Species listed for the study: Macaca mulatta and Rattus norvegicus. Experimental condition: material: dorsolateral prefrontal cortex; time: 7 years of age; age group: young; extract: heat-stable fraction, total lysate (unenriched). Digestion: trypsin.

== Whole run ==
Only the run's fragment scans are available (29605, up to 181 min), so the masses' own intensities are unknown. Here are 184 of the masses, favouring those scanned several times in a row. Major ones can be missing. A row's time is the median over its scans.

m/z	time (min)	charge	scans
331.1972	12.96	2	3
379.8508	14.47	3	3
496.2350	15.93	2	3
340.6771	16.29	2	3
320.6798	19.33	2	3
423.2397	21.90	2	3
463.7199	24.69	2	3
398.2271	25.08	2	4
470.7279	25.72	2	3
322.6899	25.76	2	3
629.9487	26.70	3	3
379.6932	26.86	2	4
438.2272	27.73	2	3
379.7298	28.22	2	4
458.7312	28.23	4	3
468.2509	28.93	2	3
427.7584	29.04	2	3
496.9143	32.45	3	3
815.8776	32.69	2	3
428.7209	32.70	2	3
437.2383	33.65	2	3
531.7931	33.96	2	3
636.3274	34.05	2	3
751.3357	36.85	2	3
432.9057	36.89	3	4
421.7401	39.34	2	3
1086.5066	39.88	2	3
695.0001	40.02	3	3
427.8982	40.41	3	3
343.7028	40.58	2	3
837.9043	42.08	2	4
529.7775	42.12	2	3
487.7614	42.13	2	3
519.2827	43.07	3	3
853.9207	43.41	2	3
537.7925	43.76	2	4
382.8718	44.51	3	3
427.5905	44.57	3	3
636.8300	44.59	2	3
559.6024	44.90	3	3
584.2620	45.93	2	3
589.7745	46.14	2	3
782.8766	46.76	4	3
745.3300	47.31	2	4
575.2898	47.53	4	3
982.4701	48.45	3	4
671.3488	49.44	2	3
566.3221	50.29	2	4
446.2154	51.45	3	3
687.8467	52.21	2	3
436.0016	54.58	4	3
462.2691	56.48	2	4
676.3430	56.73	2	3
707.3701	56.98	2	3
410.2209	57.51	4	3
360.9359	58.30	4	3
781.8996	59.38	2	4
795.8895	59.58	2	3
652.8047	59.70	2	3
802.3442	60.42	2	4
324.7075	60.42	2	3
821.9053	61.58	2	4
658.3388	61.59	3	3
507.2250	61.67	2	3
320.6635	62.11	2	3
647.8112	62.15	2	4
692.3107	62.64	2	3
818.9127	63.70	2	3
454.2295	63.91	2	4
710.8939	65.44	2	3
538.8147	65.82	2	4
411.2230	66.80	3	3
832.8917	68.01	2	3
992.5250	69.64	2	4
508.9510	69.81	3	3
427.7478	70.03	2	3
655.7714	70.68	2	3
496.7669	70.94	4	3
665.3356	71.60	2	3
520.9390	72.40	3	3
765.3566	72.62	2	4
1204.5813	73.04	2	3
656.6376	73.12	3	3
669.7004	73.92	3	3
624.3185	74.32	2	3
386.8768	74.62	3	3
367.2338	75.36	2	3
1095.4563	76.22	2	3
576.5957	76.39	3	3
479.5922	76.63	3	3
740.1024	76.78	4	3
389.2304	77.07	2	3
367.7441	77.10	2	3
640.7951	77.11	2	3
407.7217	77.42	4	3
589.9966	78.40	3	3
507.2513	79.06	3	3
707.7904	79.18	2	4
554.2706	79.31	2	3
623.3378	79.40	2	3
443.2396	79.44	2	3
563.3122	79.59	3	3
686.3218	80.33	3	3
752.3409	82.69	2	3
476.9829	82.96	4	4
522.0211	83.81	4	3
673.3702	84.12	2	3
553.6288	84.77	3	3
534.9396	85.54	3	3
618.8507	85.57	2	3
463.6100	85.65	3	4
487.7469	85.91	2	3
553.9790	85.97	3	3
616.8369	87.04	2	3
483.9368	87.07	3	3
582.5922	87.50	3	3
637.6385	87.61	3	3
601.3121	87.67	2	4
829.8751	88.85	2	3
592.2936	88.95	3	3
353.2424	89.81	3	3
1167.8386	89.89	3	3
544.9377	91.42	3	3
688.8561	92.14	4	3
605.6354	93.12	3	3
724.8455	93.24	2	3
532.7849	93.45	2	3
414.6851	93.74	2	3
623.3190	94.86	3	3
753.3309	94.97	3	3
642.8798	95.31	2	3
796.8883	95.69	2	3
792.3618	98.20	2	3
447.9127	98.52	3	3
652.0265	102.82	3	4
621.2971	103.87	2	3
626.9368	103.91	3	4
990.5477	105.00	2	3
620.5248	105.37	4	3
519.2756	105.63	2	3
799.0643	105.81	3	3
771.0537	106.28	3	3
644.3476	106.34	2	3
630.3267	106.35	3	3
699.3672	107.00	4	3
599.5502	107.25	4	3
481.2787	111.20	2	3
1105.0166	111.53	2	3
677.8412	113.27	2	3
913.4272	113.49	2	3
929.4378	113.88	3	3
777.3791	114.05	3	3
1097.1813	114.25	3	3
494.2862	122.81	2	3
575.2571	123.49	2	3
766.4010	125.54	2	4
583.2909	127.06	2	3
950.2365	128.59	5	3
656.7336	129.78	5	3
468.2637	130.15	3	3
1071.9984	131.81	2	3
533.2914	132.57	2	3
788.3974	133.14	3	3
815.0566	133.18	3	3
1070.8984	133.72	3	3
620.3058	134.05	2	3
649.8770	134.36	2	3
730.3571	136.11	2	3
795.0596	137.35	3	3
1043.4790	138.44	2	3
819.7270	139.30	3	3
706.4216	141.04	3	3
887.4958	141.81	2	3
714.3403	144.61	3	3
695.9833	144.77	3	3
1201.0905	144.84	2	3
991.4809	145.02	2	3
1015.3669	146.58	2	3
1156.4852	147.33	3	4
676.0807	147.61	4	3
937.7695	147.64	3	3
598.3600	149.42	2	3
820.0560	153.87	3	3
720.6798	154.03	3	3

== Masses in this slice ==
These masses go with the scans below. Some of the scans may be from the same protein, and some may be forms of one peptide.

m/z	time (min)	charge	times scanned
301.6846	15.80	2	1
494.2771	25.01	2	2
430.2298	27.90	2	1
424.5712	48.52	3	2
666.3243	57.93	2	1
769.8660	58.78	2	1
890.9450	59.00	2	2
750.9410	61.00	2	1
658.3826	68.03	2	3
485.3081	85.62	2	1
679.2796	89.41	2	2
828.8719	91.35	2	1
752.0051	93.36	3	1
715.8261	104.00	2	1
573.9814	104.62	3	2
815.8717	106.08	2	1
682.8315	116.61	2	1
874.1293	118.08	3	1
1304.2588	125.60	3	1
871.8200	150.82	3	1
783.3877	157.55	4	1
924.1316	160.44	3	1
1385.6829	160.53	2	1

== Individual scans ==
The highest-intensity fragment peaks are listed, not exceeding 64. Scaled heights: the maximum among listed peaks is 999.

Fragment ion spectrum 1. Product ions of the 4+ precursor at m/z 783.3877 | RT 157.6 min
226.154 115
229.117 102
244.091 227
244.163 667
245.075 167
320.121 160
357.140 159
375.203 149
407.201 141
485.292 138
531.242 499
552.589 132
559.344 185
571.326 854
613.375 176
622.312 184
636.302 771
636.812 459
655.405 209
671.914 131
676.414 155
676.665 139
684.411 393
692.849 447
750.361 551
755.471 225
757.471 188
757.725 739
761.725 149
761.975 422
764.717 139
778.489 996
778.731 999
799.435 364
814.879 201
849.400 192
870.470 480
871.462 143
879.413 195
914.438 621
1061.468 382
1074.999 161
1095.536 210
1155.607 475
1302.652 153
Candidate: RN(+0.98)GAAGPHSPDPLLDEQAFGDLADLPVMPK at M+1
Posterior probability: 90%
Interpreted peaks: 226.154 -> y2-H2O, 229.117 -> internal LD, 244.091 -> internal N(+0.98)GA, 244.163 -> y2, 245.075 -> internal DE, 320.121 -> internal FGD, 375.203 -> y3, 531.242 -> b11²⁺, 571.326 -> y5, 636.302 -> b13²⁺, 684.411 -> y6, 692.849 -> b14²⁺, 750.361 -> b15²⁺, 799.435 -> y7, 814.879 -> b16²⁺, 849.400 -> b9, 870.470 -> y8, 914.438 -> b18²⁺, 1061.468 -> b11, 1155.607 -> y11, 1302.652 -> y12

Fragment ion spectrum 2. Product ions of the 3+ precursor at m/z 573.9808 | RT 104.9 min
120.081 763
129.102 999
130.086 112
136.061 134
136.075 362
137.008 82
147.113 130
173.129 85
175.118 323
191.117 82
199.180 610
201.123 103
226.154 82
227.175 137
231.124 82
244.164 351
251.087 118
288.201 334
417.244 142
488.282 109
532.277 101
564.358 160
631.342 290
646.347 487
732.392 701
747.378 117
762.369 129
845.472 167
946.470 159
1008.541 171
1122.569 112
Candidate: ILAGDKNYITVDELR
Posterior probability: 99%
Interpreted peaks: 136.075 -> imm Y, 173.129 -> internal TV-CO, 175.118 -> y1, 199.180 -> a2, 201.123 -> internal TV, 227.175 -> b2, 288.201 -> y2, 417.244 -> y3, 532.277 -> y4, 631.342 -> y5, 732.392 -> y6, 747.378 -> y13²⁺, 845.472 -> y7, 1008.541 -> y8, 1122.569 -> y9

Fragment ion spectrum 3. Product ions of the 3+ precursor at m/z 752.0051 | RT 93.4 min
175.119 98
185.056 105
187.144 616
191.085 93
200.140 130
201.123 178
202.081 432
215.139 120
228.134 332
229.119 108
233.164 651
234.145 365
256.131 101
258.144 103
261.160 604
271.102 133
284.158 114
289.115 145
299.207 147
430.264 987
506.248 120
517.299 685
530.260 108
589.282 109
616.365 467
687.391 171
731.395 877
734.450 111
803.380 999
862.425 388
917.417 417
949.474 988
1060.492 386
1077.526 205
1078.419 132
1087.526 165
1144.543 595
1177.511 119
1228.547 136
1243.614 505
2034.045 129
Candidate: SNSLDDSTEEVQSMDVSPVSK
Posterior probability: 99%
Interpreted peaks: 185.056 -> b2-NH3, 200.140 -> internal VQ-CO, 201.123 -> internal SL, 202.081 -> b2, 228.134 -> internal VQ, 229.119 -> internal LD, 234.145 -> y2, 271.102 -> b3-H2O, 289.115 -> b3, 430.264 -> y4, 517.299 -> y5, 530.260 -> y10-H2O²⁺, 616.365 -> y6, 731.395 -> y7, 862.425 -> y8, 949.474 -> y9, 1060.492 -> y10-NH3, 1077.526 -> y10, 1078.419 -> b10
Probably mixed in: IFVGGLNPEATEEK (2+), giving 261.160 -> b2, 506.248 -> y4, 803.380 -> y7, 917.417 -> y8, 1087.526 -> y10, 1144.543 -> y11, 1243.614 -> y12

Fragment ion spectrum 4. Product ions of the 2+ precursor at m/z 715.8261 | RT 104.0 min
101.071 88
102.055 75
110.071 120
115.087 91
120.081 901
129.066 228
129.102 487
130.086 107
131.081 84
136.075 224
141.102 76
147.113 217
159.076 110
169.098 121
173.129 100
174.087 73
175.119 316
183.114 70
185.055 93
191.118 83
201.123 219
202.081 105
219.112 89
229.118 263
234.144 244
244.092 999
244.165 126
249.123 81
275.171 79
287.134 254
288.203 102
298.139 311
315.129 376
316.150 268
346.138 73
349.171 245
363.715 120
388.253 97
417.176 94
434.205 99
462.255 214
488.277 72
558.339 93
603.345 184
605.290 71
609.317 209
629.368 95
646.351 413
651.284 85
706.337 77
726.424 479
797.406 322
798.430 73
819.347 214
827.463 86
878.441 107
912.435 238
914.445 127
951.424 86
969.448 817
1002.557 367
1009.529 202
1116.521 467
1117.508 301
Candidate: AGDAFGDTSFLN(+0.98)SK
Posterior probability: 99%
Interpreted peaks: 101.071 -> a2, 120.081 -> imm F, 129.066 -> b2, 129.102 -> y1-H2O, 130.086 -> y1-NH3, 147.113 -> y1, 191.118 -> internal AF-CO, 201.123 -> internal LN(+0.98)-CO, 219.112 -> internal AF, 229.118 -> internal LN(+0.98), 234.144 -> y2, 244.092 -> b3, 287.134 -> a4, 298.139 -> internal LN(+0.98)S-H2O, 315.129 -> b4, 316.150 -> internal LN(+0.98)S, 349.171 -> y3, 462.255 -> y4, 609.317 -> y5, 797.406 -> y7, 912.435 -> y8, 951.424 -> y9-H2O, 969.448 -> y9, 1116.521 -> y10

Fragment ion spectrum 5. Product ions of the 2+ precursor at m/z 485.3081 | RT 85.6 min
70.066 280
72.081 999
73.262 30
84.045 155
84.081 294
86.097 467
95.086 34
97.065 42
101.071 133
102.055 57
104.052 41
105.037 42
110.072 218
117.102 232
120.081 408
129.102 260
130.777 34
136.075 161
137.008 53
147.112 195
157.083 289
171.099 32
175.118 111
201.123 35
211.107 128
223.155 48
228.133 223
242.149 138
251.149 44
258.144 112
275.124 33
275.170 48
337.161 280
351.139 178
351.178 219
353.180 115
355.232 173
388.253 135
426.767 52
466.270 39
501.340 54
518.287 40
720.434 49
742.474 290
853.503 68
Candidate: VQLQLLQK
Posterior probability: 98%
Interpreted peaks: 72.081 -> imm V, 84.045 -> imm Q-NH3, 84.081 -> imm K-NH3, 86.097 -> imm L/I, 101.071 -> imm Q, 129.102 -> y1-H2O, 147.112 -> y1, 211.107 -> b2-NH3, 228.133 -> b2, 258.144 -> y2-NH3, 275.170 -> y2, 355.232 -> internal LQL, 388.253 -> y3, 501.340 -> y4, 742.474 -> y6, 853.503 -> y7-NH3

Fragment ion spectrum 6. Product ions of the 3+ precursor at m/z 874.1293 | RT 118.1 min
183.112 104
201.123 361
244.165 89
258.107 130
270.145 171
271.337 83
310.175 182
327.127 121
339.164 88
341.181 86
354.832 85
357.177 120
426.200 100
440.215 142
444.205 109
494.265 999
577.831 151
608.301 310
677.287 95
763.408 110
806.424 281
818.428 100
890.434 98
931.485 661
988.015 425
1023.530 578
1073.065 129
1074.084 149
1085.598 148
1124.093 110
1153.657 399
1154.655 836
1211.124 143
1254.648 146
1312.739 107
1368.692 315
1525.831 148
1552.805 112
Candidate: LSSSTVAISYSPDRAPLGPLNPSYK
Posterior probability: 99%
Interpreted peaks: 183.112 -> b2-H2O, 201.123 -> b2, 270.145 -> b3-H2O, 310.175 -> y2, 357.177 -> b4-H2O, 494.265 -> y4, 608.301 -> y5, 806.424 -> y15²⁺, 818.428 -> y7, 988.015 -> y18²⁺, 1023.530 -> y19²⁺, 1073.065 -> y20²⁺, 1085.598 -> y10, 1312.739 -> y12

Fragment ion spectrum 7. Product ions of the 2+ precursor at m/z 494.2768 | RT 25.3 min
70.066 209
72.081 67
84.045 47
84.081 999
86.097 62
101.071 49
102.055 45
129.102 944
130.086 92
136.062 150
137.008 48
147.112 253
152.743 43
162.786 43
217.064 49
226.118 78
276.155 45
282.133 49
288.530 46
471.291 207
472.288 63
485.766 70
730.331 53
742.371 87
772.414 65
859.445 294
Candidate: KSDVSPQVK
Posterior probability: 99%
Interpreted peaks: 70.066 -> imm P, 72.081 -> imm V, 84.045 -> imm Q-NH3, 84.081 -> imm K-NH3, 101.071 -> imm Q, 129.102 -> y1-H2O, 130.086 -> y1-NH3, 147.112 -> y1, 471.291 -> y4, 485.766 -> parent-NH3²⁺, 742.371 -> b7, 772.414 -> y7, 859.445 -> y8

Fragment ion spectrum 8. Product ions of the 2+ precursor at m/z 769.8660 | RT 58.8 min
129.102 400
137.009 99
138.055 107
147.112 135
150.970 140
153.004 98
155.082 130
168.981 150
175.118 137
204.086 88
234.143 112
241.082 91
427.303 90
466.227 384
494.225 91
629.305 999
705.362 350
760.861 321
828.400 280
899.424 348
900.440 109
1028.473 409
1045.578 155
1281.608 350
Candidate: QEGPVEAAQPPMER
Posterior probability: 90%
Interpreted peaks: 155.082 -> internal GP, 175.118 -> y1, 241.082 -> b2-NH3, 494.225 -> b5-NH3, 629.305 -> y5, 760.861 -> parent-H2O²⁺, 828.400 -> y7, 899.424 -> y8, 1028.473 -> y9, 1281.608 -> y12

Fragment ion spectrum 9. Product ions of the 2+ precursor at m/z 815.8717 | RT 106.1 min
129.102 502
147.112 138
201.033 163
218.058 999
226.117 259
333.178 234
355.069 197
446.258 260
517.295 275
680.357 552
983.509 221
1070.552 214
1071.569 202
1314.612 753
Candidate: GC(+57.02)VDESGFVYAIGEK
Posterior probability: 99%
Interpreted peaks: 129.102 -> y1-H2O, 147.112 -> y1, 218.058 -> b2, 333.178 -> y3, 446.258 -> y4, 517.295 -> y5, 680.357 -> y6, 983.509 -> y9, 1070.552 -> y10, 1314.612 -> y12

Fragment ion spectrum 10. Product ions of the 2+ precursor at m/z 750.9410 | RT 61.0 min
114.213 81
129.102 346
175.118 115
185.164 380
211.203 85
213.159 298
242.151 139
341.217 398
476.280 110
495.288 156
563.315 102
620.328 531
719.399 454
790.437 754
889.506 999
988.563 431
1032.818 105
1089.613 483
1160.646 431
Candidate: VLQATVVAVGSGSKGK
Posterior probability: 99%
Interpreted peaks: 129.102 -> y1-H2O, 185.164 -> a2, 213.159 -> b2, 341.217 -> b3, 476.280 -> y5, 495.288 -> b5-H2O, 563.315 -> y6, 620.328 -> y7, 719.399 -> y8, 790.437 -> y9, 889.506 -> y10, 988.563 -> y11, 1089.613 -> y12, 1160.646 -> y13

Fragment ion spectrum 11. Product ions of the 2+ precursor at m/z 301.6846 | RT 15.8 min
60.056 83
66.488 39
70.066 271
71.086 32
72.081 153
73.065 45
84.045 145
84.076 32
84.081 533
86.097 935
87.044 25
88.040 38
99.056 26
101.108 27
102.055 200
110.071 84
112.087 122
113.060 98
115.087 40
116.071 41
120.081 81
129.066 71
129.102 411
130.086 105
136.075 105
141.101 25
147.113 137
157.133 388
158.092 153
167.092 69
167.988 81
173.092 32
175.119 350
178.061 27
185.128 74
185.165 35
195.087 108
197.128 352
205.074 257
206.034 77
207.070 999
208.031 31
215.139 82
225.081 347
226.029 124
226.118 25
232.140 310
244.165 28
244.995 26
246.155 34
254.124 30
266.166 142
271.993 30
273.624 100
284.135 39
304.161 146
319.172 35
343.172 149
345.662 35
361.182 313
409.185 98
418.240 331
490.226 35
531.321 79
Candidate: unidentified

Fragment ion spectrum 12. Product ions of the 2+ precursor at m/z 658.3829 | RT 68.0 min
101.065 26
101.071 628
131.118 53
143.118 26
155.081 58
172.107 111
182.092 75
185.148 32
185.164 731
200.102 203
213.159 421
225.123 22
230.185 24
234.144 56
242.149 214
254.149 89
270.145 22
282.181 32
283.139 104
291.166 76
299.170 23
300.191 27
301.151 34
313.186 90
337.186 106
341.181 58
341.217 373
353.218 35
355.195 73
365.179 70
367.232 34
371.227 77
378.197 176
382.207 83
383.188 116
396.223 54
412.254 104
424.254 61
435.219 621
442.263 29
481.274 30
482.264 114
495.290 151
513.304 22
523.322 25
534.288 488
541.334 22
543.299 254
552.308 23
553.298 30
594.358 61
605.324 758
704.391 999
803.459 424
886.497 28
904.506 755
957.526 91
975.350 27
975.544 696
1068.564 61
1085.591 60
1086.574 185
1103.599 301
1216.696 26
Relative to scan 10, the neutral mass is about 185.12 Da lighter. The peaks in common include that scan's b2 and b3. Shifted by that mass: scan 10's y5 to 291.166 (y3 here), y6 to 378.197 (y4 here), y7 to 435.219 (y5 here), y8 to 534.288 (y6 here), y9 to 605.324 (y7 here).
Candidate: VLQATVVAVGSGSK
Posterior probability: 99%
Interpreted peaks: 101.071 -> imm Q, 172.107 -> internal QA-CO, 185.164 -> a2, 200.102 -> internal QA, 213.159 -> b2, 234.144 -> y2, 242.149 -> internal LQ, 282.181 -> internal TVV-H2O, 283.139 -> internal QAT-H2O, 291.166 -> y3, 300.191 -> internal TVV, 301.151 -> internal QAT, 313.186 -> internal LQA, 341.217 -> b3, 371.227 -> internal ATVV, 378.197 -> y4, 412.254 -> b4, 435.219 -> y5, 495.290 -> b5-H2O, 513.304 -> b5, 534.288 -> y6, 543.299 -> y12-H2O²⁺, 552.308 -> y12²⁺, 594.358 -> b6-H2O, 605.324 -> y7, 704.391 -> y8, 803.459 -> y9, 886.497 -> y10-H2O, 904.506 -> y10, 957.526 -> y11-H2O, 975.544 -> y11, 1085.591 -> y12-H2O, 1086.574 -> y12-NH3, 1103.599 -> y12, 1216.696 -> y13

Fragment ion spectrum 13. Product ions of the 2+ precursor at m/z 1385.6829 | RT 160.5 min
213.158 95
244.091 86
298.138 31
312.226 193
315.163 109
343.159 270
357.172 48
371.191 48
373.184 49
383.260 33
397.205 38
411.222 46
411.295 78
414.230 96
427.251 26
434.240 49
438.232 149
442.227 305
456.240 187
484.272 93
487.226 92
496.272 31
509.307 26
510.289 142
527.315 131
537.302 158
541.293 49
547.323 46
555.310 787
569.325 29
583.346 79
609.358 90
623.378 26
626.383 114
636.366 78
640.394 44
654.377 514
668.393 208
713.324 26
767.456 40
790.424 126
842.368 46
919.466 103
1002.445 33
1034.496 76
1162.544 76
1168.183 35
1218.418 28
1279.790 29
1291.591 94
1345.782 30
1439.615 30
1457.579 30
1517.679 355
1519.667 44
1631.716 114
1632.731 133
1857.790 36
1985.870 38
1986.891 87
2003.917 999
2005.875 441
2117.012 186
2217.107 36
Candidate: AGDVVLVIPFQNPEEQDEGWLMGVK
Posterior probability: 90%
Interpreted peaks: 213.158 -> internal VL, 244.091 -> b3, 312.226 -> internal VVL, 315.163 -> a4, 343.159 -> b4, 371.191 -> internal GDVV, 373.184 -> internal PFQ, 411.295 -> internal VVLV, 414.230 -> a5, 427.251 -> internal DVVL, 434.240 -> y4, 442.227 -> b5, 487.226 -> internal PFQN, 527.315 -> a6, 537.302 -> b6-H2O, 547.323 -> y5, 555.310 -> b6, 626.383 -> a7, 636.366 -> b7-H2O, 654.377 -> b7, 713.324 -> internal PFQNPE, 767.456 -> b8, 790.424 -> y7, 919.466 -> y8, 1002.445 -> y17²⁺, 1034.496 -> y9, 1162.544 -> y10, 1291.591 -> y11, 1517.679 -> y13, 1631.716 -> y14, 1632.731 -> y14+i, 1985.870 -> y17-H2O, 1986.891 -> y17-NH3, 2003.917 -> y17, 2117.012 -> y18

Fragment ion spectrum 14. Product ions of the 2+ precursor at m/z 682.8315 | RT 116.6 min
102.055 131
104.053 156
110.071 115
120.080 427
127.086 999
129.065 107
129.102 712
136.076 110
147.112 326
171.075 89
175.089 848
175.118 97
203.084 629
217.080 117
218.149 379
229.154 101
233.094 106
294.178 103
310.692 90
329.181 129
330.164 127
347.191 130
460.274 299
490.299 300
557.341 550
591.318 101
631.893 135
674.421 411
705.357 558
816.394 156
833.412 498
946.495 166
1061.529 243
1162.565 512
Candidate: AMTDLQNMLEAK
Posterior probability: 99%
Interpreted peaks: 102.055 -> imm E, 104.053 -> imm M, 129.102 -> y1-H2O, 147.112 -> y1, 175.089 -> a2, 203.084 -> b2, 217.080 -> internal TD, 218.149 -> y2, 233.094 -> internal MT, 329.181 -> y3-H2O, 330.164 -> y3-NH3, 347.191 -> y3, 460.274 -> y4, 591.318 -> y5, 705.357 -> y6, 816.394 -> y7-NH3, 833.412 -> y7, 946.495 -> y8, 1061.529 -> y9, 1162.565 -> y10

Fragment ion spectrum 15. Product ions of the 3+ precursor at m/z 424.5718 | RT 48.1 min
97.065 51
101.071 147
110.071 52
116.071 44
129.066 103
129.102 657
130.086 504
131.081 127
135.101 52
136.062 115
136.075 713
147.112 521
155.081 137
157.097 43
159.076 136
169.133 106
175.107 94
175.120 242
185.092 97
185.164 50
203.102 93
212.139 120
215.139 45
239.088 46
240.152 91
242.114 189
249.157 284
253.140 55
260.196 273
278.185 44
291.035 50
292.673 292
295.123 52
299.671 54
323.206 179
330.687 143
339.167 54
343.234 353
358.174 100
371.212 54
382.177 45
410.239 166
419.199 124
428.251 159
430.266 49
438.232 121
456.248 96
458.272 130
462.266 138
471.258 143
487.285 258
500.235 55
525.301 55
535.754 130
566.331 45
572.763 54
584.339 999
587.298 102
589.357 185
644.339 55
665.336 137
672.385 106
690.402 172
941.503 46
Candidate: TTKPPYPGSPVK
Posterior probability: 99%
Interpreted peaks: 129.102 -> y1-H2O, 130.086 -> y1-NH3, 136.075 -> imm Y, 147.112 -> y1, 155.081 -> internal PG, 157.097 -> b3-H2O²⁺, 175.107 -> a2, 185.092 -> b2-H2O, 203.102 -> b2, 242.114 -> internal PGS, 292.673 -> y6²⁺, 323.206 -> internal KPP, 339.167 -> internal PGSP, 343.234 -> y3, 358.174 -> internal PPY, 410.239 -> b4-H2O, 428.251 -> b4, 430.266 -> y4, 438.232 -> internal PGSPV, 471.258 -> y9²⁺, 487.285 -> y5, 525.301 -> b5, 566.331 -> y6-H2O, 584.339 -> y6, 941.503 -> y9

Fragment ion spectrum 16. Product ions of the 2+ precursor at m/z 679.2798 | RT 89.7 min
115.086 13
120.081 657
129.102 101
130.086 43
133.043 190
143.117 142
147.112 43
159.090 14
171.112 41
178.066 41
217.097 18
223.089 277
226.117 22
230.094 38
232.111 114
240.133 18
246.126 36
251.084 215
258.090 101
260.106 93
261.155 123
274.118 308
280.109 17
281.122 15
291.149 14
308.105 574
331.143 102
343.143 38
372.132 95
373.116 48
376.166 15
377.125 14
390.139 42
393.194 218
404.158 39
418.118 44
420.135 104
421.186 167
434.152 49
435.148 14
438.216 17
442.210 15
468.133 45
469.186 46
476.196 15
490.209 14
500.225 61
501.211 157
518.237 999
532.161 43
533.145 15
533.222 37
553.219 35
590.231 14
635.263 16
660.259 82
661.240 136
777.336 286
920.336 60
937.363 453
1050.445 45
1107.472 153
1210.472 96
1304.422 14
Candidate: GT(+79.97)WRC(+57.02)PVC(+57.02)NK
Posterior probability: 55%
Other possibilities: something unlisted, probability 45%
Interpreted peaks: 129.102 -> y1-H2O, 130.086 -> y1-NH3, 133.043 -> imm C(cam), 147.112 -> y1, 159.090 -> imm W, 261.155 -> y2, 404.158 -> y3-NH3, 421.186 -> y3, 469.186 -> b7²⁺, 500.225 -> b8-H3PO4²⁺, 777.336 -> y6, 920.336 -> b7-NH3, 937.363 -> b7

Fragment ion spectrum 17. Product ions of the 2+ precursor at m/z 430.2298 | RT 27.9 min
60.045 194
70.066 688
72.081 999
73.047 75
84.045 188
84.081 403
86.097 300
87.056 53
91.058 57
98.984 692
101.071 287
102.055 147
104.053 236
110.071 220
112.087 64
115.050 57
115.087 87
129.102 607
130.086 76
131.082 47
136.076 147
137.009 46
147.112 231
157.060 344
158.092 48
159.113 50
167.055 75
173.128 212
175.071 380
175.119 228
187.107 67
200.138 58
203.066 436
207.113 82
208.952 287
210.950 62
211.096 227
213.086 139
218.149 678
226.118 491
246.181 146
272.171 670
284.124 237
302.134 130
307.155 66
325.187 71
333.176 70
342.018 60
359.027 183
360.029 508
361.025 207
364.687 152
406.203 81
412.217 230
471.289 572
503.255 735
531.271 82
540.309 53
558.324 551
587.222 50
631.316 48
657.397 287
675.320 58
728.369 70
Candidate: SDVSPQVK
Posterior probability: 99%
Interpreted peaks: 60.045 -> a1, 70.066 -> imm P, 72.081 -> imm V, 84.045 -> imm Q-NH3, 84.081 -> imm K-NH3, 101.071 -> imm Q, 129.102 -> y1-H2O, 130.086 -> y1-NH3, 147.112 -> y1, 175.071 -> a2, 203.066 -> b2, 246.181 -> y2, 284.124 -> b3-H2O, 302.134 -> b3, 325.187 -> internal PQV, 412.217 -> internal VSPQ, 471.289 -> y4, 540.309 -> y5-H2O, 558.324 -> y5, 657.397 -> y6

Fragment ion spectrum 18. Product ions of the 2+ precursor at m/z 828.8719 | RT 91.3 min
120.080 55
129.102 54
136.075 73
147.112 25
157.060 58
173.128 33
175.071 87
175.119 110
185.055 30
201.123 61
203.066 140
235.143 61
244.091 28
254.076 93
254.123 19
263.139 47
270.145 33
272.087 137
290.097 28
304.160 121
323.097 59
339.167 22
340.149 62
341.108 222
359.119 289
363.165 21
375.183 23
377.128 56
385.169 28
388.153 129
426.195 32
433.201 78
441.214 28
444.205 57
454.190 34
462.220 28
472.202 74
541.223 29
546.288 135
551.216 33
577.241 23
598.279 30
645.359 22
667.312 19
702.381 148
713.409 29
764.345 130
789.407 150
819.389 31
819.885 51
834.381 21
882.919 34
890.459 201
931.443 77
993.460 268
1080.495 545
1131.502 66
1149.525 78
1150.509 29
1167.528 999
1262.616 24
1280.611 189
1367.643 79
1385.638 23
Candidate: DSSSLSSCTSGVLEER
Posterior probability: 99%
Interpreted peaks: 173.128 -> internal SL-CO, 175.071 -> a2, 175.119 -> y1, 185.055 -> b2-H2O, 201.123 -> internal SL, 203.066 -> b2, 272.087 -> b3-H2O, 290.097 -> b3, 304.160 -> y2, 359.119 -> b4-H2O, 377.128 -> b4, 433.201 -> y3, 472.202 -> b5-H2O, 546.288 -> y4, 577.241 -> b6, 645.359 -> y5, 702.381 -> y6, 789.407 -> y7, 890.459 -> y8, 993.460 -> y9, 1080.495 -> y10, 1149.525 -> y11-H2O, 1150.509 -> y11-NH3, 1167.528 -> y11, 1262.616 -> y12-H2O, 1280.611 -> y12, 1367.643 -> y13

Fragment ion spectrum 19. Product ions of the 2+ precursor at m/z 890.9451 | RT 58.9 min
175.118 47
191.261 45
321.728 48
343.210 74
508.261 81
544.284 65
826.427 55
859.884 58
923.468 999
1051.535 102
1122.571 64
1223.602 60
Candidate: VSLEETAQPPNAPQGSR
Posterior probability: 90%
Interpreted peaks: 175.118 -> y1, 544.284 -> y5, 826.427 -> y8, 923.468 -> y9, 1051.535 -> y10, 1122.571 -> y11, 1223.602 -> y12

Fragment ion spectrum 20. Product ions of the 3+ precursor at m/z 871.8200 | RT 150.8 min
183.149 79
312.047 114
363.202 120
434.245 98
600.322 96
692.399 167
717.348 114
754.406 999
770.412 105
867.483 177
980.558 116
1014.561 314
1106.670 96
Candidate: LLAPPEAPGPAPPPAAWIIPGPTTGPK
Posterior probability: 60%
Other possibilities: something unlisted, probability 40%
Interpreted peaks: 363.202 -> internal PAPP, 434.245 -> y9²⁺, 600.322 -> y6, 692.399 -> b7, 754.406 -> y8, 867.483 -> y9, 980.558 -> y10, 1014.561 -> b11

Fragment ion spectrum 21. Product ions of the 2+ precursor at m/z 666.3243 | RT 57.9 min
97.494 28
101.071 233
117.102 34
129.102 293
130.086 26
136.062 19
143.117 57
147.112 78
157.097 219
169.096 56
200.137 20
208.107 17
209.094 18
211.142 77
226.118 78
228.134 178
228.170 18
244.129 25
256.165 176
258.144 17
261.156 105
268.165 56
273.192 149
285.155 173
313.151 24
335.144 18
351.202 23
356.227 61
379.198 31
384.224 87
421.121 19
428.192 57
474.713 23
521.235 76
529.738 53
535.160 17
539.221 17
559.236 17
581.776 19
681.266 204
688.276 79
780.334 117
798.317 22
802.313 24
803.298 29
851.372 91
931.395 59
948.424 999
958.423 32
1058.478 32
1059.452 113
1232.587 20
Candidate: VGVQPAVC(+57.02)MENK
Posterior probability: 99%
Interpreted peaks: 101.071 -> imm Q, 129.102 -> a2, 130.086 -> y1-NH3, 147.112 -> y1, 157.097 -> b2, 169.096 -> internal PA, 200.137 -> internal VQ-CO, 226.118 -> internal QP, 228.134 -> internal VQ, 228.170 -> a3, 244.129 -> y2-NH3, 256.165 -> b3, 261.156 -> y2, 268.165 -> internal PAV, 285.155 -> internal GVQ, 356.227 -> a4, 384.224 -> b4, 421.121 -> internal C(+57.02)ME, 428.192 -> internal PAVC(+57.02), 474.713 -> y8²⁺, 521.235 -> y4, 529.738 -> y9-H2O²⁺, 535.160 -> internal C(+57.02)MEN, 559.236 -> internal PAVC(+57.02)M, 681.266 -> y5, 688.276 -> internal PAVC(+57.02)ME, 780.334 -> y6, 851.372 -> y7, 931.395 -> y8-NH3, 948.424 -> y8, 1058.478 -> y9-H2O, 1059.452 -> y9-NH3, 1232.587 -> y11

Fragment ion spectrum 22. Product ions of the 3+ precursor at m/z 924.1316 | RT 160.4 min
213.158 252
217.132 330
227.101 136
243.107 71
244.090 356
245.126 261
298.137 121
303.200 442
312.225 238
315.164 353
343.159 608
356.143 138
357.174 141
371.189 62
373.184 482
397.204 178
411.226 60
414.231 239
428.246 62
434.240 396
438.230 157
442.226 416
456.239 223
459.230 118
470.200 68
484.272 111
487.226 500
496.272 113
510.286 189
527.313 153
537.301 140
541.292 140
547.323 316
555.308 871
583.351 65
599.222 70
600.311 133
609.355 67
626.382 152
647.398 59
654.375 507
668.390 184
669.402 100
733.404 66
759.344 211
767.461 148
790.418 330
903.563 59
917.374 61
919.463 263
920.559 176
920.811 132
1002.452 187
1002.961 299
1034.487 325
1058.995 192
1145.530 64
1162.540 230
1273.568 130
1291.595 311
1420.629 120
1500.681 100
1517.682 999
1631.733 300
Same neutral mass as scan 13, at another charge and at about the same time. The peaks in common include that scan's y7, y8, y9, y10, y11, y13, y14 and y17²⁺.
Candidate: AGDVVLVIPFQNPEEQDEGWLMGVK
Posterior probability: 99%
Interpreted peaks: 213.158 -> internal VL, 217.132 -> internal PF-CO, 227.101 -> internal PE, 243.107 -> internal QN, 244.090 -> b3, 245.126 -> internal PF, 303.200 -> y3, 312.225 -> internal VVL, 315.164 -> a4, 343.159 -> b4, 356.143 -> internal PEE, 371.189 -> internal GDVV, 373.184 -> internal PFQ, 414.231 -> a5, 434.240 -> y4, 442.226 -> b5, 487.226 -> internal PFQN, 527.313 -> a6, 537.301 -> b6-H2O, 547.323 -> y5, 555.308 -> b6, 599.222 -> internal PEEQD, 626.382 -> a7, 654.375 -> b7, 733.404 -> y6, 759.344 -> y13²⁺, 767.461 -> b8, 790.418 -> y7, 919.463 -> y8, 1002.452 -> y17²⁺, 1002.961 -> y17²⁺+i, 1034.487 -> y9, 1058.995 -> y18²⁺, 1145.530 -> y10-NH3, 1162.540 -> y10, 1273.568 -> y11-H2O, 1291.595 -> y11, 1420.629 -> y12, 1517.682 -> y13, 1631.733 -> y14

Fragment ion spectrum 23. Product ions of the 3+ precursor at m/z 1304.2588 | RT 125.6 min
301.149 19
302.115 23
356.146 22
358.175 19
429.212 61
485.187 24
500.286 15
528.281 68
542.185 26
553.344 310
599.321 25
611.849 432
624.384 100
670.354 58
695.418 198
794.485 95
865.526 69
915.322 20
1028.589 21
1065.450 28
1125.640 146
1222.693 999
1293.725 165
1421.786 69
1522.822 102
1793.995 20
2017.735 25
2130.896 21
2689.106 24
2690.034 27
Candidate: EEWDPEEEEGGYHGDEGATGTITQAPPYAVAAPPLAR
Posterior probability: 90%
Interpreted peaks: 301.149 -> internal TQA, 302.115 -> internal WD, 356.146 -> internal PEE, 358.175 -> internal PPY, 429.212 -> internal APPY, 485.187 -> internal PEEE, 528.281 -> internal PPYAV, 542.185 -> b4-H2O, 553.344 -> y5, 599.321 -> internal PPYAVA, 611.849 -> y12²⁺, 624.384 -> y6, 695.418 -> y7, 794.485 -> y8, 865.526 -> y9, 915.322 -> b7, 1028.589 -> y10, 1125.640 -> y11, 1222.693 -> y12, 1293.725 -> y13, 1421.786 -> y14, 1522.822 -> y15, 1793.995 -> y18, 2689.106 -> b25

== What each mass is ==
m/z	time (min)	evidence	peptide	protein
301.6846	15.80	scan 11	unassigned	-
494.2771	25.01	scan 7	KSDVSPQVK	MAP7D2
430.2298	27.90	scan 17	SDVSPQVK	MAP7D2
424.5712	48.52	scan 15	TTKPPYPGSPVK	MAP7D2
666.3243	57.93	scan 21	VGVQPAVC(+57.02)MENK	MAP7D2
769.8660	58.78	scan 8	QEGPVEAAQPPMER	CRACD
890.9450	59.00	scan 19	VSLEETAQPPNAPQGSR	PYM1
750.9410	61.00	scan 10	VLQATVVAVGSGSKGK	10 kDa heat shock protein, mitochondrial (A0A8J8Y758)
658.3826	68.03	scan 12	VLQATVVAVGSGSK	10 kDa heat shock protein, mitochondrial (A0A8J8Y758)
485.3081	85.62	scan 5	VQLQLLQK	Golgin A3 (G7N6J1)
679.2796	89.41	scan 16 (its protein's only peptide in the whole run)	GT(+79.97)WRC(+57.02)PVC(+57.02)NK (uncertain)	ZMIZ1, if the peptide is right (rests on one peptide)
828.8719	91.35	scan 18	DSSSLSSCTSGVLEER	CDC42EP4
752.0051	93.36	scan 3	SNSLDDSTEEVQSMDVSPVSK	MAP7D2
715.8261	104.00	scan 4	AGDAFGDTSFLN(+0.98)SK	CDC42EP4
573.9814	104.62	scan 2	ILAGDKNYITVDELR	ACTN1
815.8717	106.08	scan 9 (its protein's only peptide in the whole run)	GC(+57.02)VDESGFVYAIGEK	VWC2 (rests on one peptide)
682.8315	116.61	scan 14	AMTDLQNMLEAK	Golgin A3 (G7N6J1)
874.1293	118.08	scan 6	LSSSTVAISYSPDRAPLGPLNPSYK	MAP7D2
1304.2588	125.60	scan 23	EEWDPEEEEGGYHGDEGATGTITQAPPYAVAAPPLAR	CDC42EP4
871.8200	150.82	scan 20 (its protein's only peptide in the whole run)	LLAPPEAPGPAPPPAAWIIPGPTTGPK (uncertain)	CAMSAP3, if the peptide is right (rests on one peptide)
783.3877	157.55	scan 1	RN(+0.98)GAAGPHSPDPLLDEQAFGDLADLPVMPK at M+1	CDC42EP4
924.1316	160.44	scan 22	AGDVVLVIPFQNPEEQDEGWLMGVK	Myc box-dependent-interacting protein 1 (G7NB43)
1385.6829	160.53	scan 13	AGDVVLVIPFQNPEEQDEGWLMGVK	Myc box-dependent-interacting protein 1 (G7NB43)

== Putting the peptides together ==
- Scans 1, 4, 18 and 23: 4 peptides of CDC42 effector protein 4 (CDC42EP4, F7F354). These scans cover residues 43-56, 166-195, 228-264 and 306-321 of its 356 residues.
- Scans 3, 6, 7, 15, 17 and 21: 6 peptides of MAP7 domain containing 2 (MAP7D2, A0A1D5Q3T0). These scans cover residues 217-241, 331-342, 581-589, 595-606 and 662-682 of its 760 residues.
- Scans 5 and 14: 2 peptides of Golgin A3 (EGK_04383, G7N6J1). These scans cover residues 483-494 and 1263-1270 of its 1498 residues.
- Scans 10 and 12: 2 peptides of 10 kDa heat shock protein, mitochondrial (EGK_03243, A0A8J8Y758). These scans cover residues 41-56 of its 102 residues.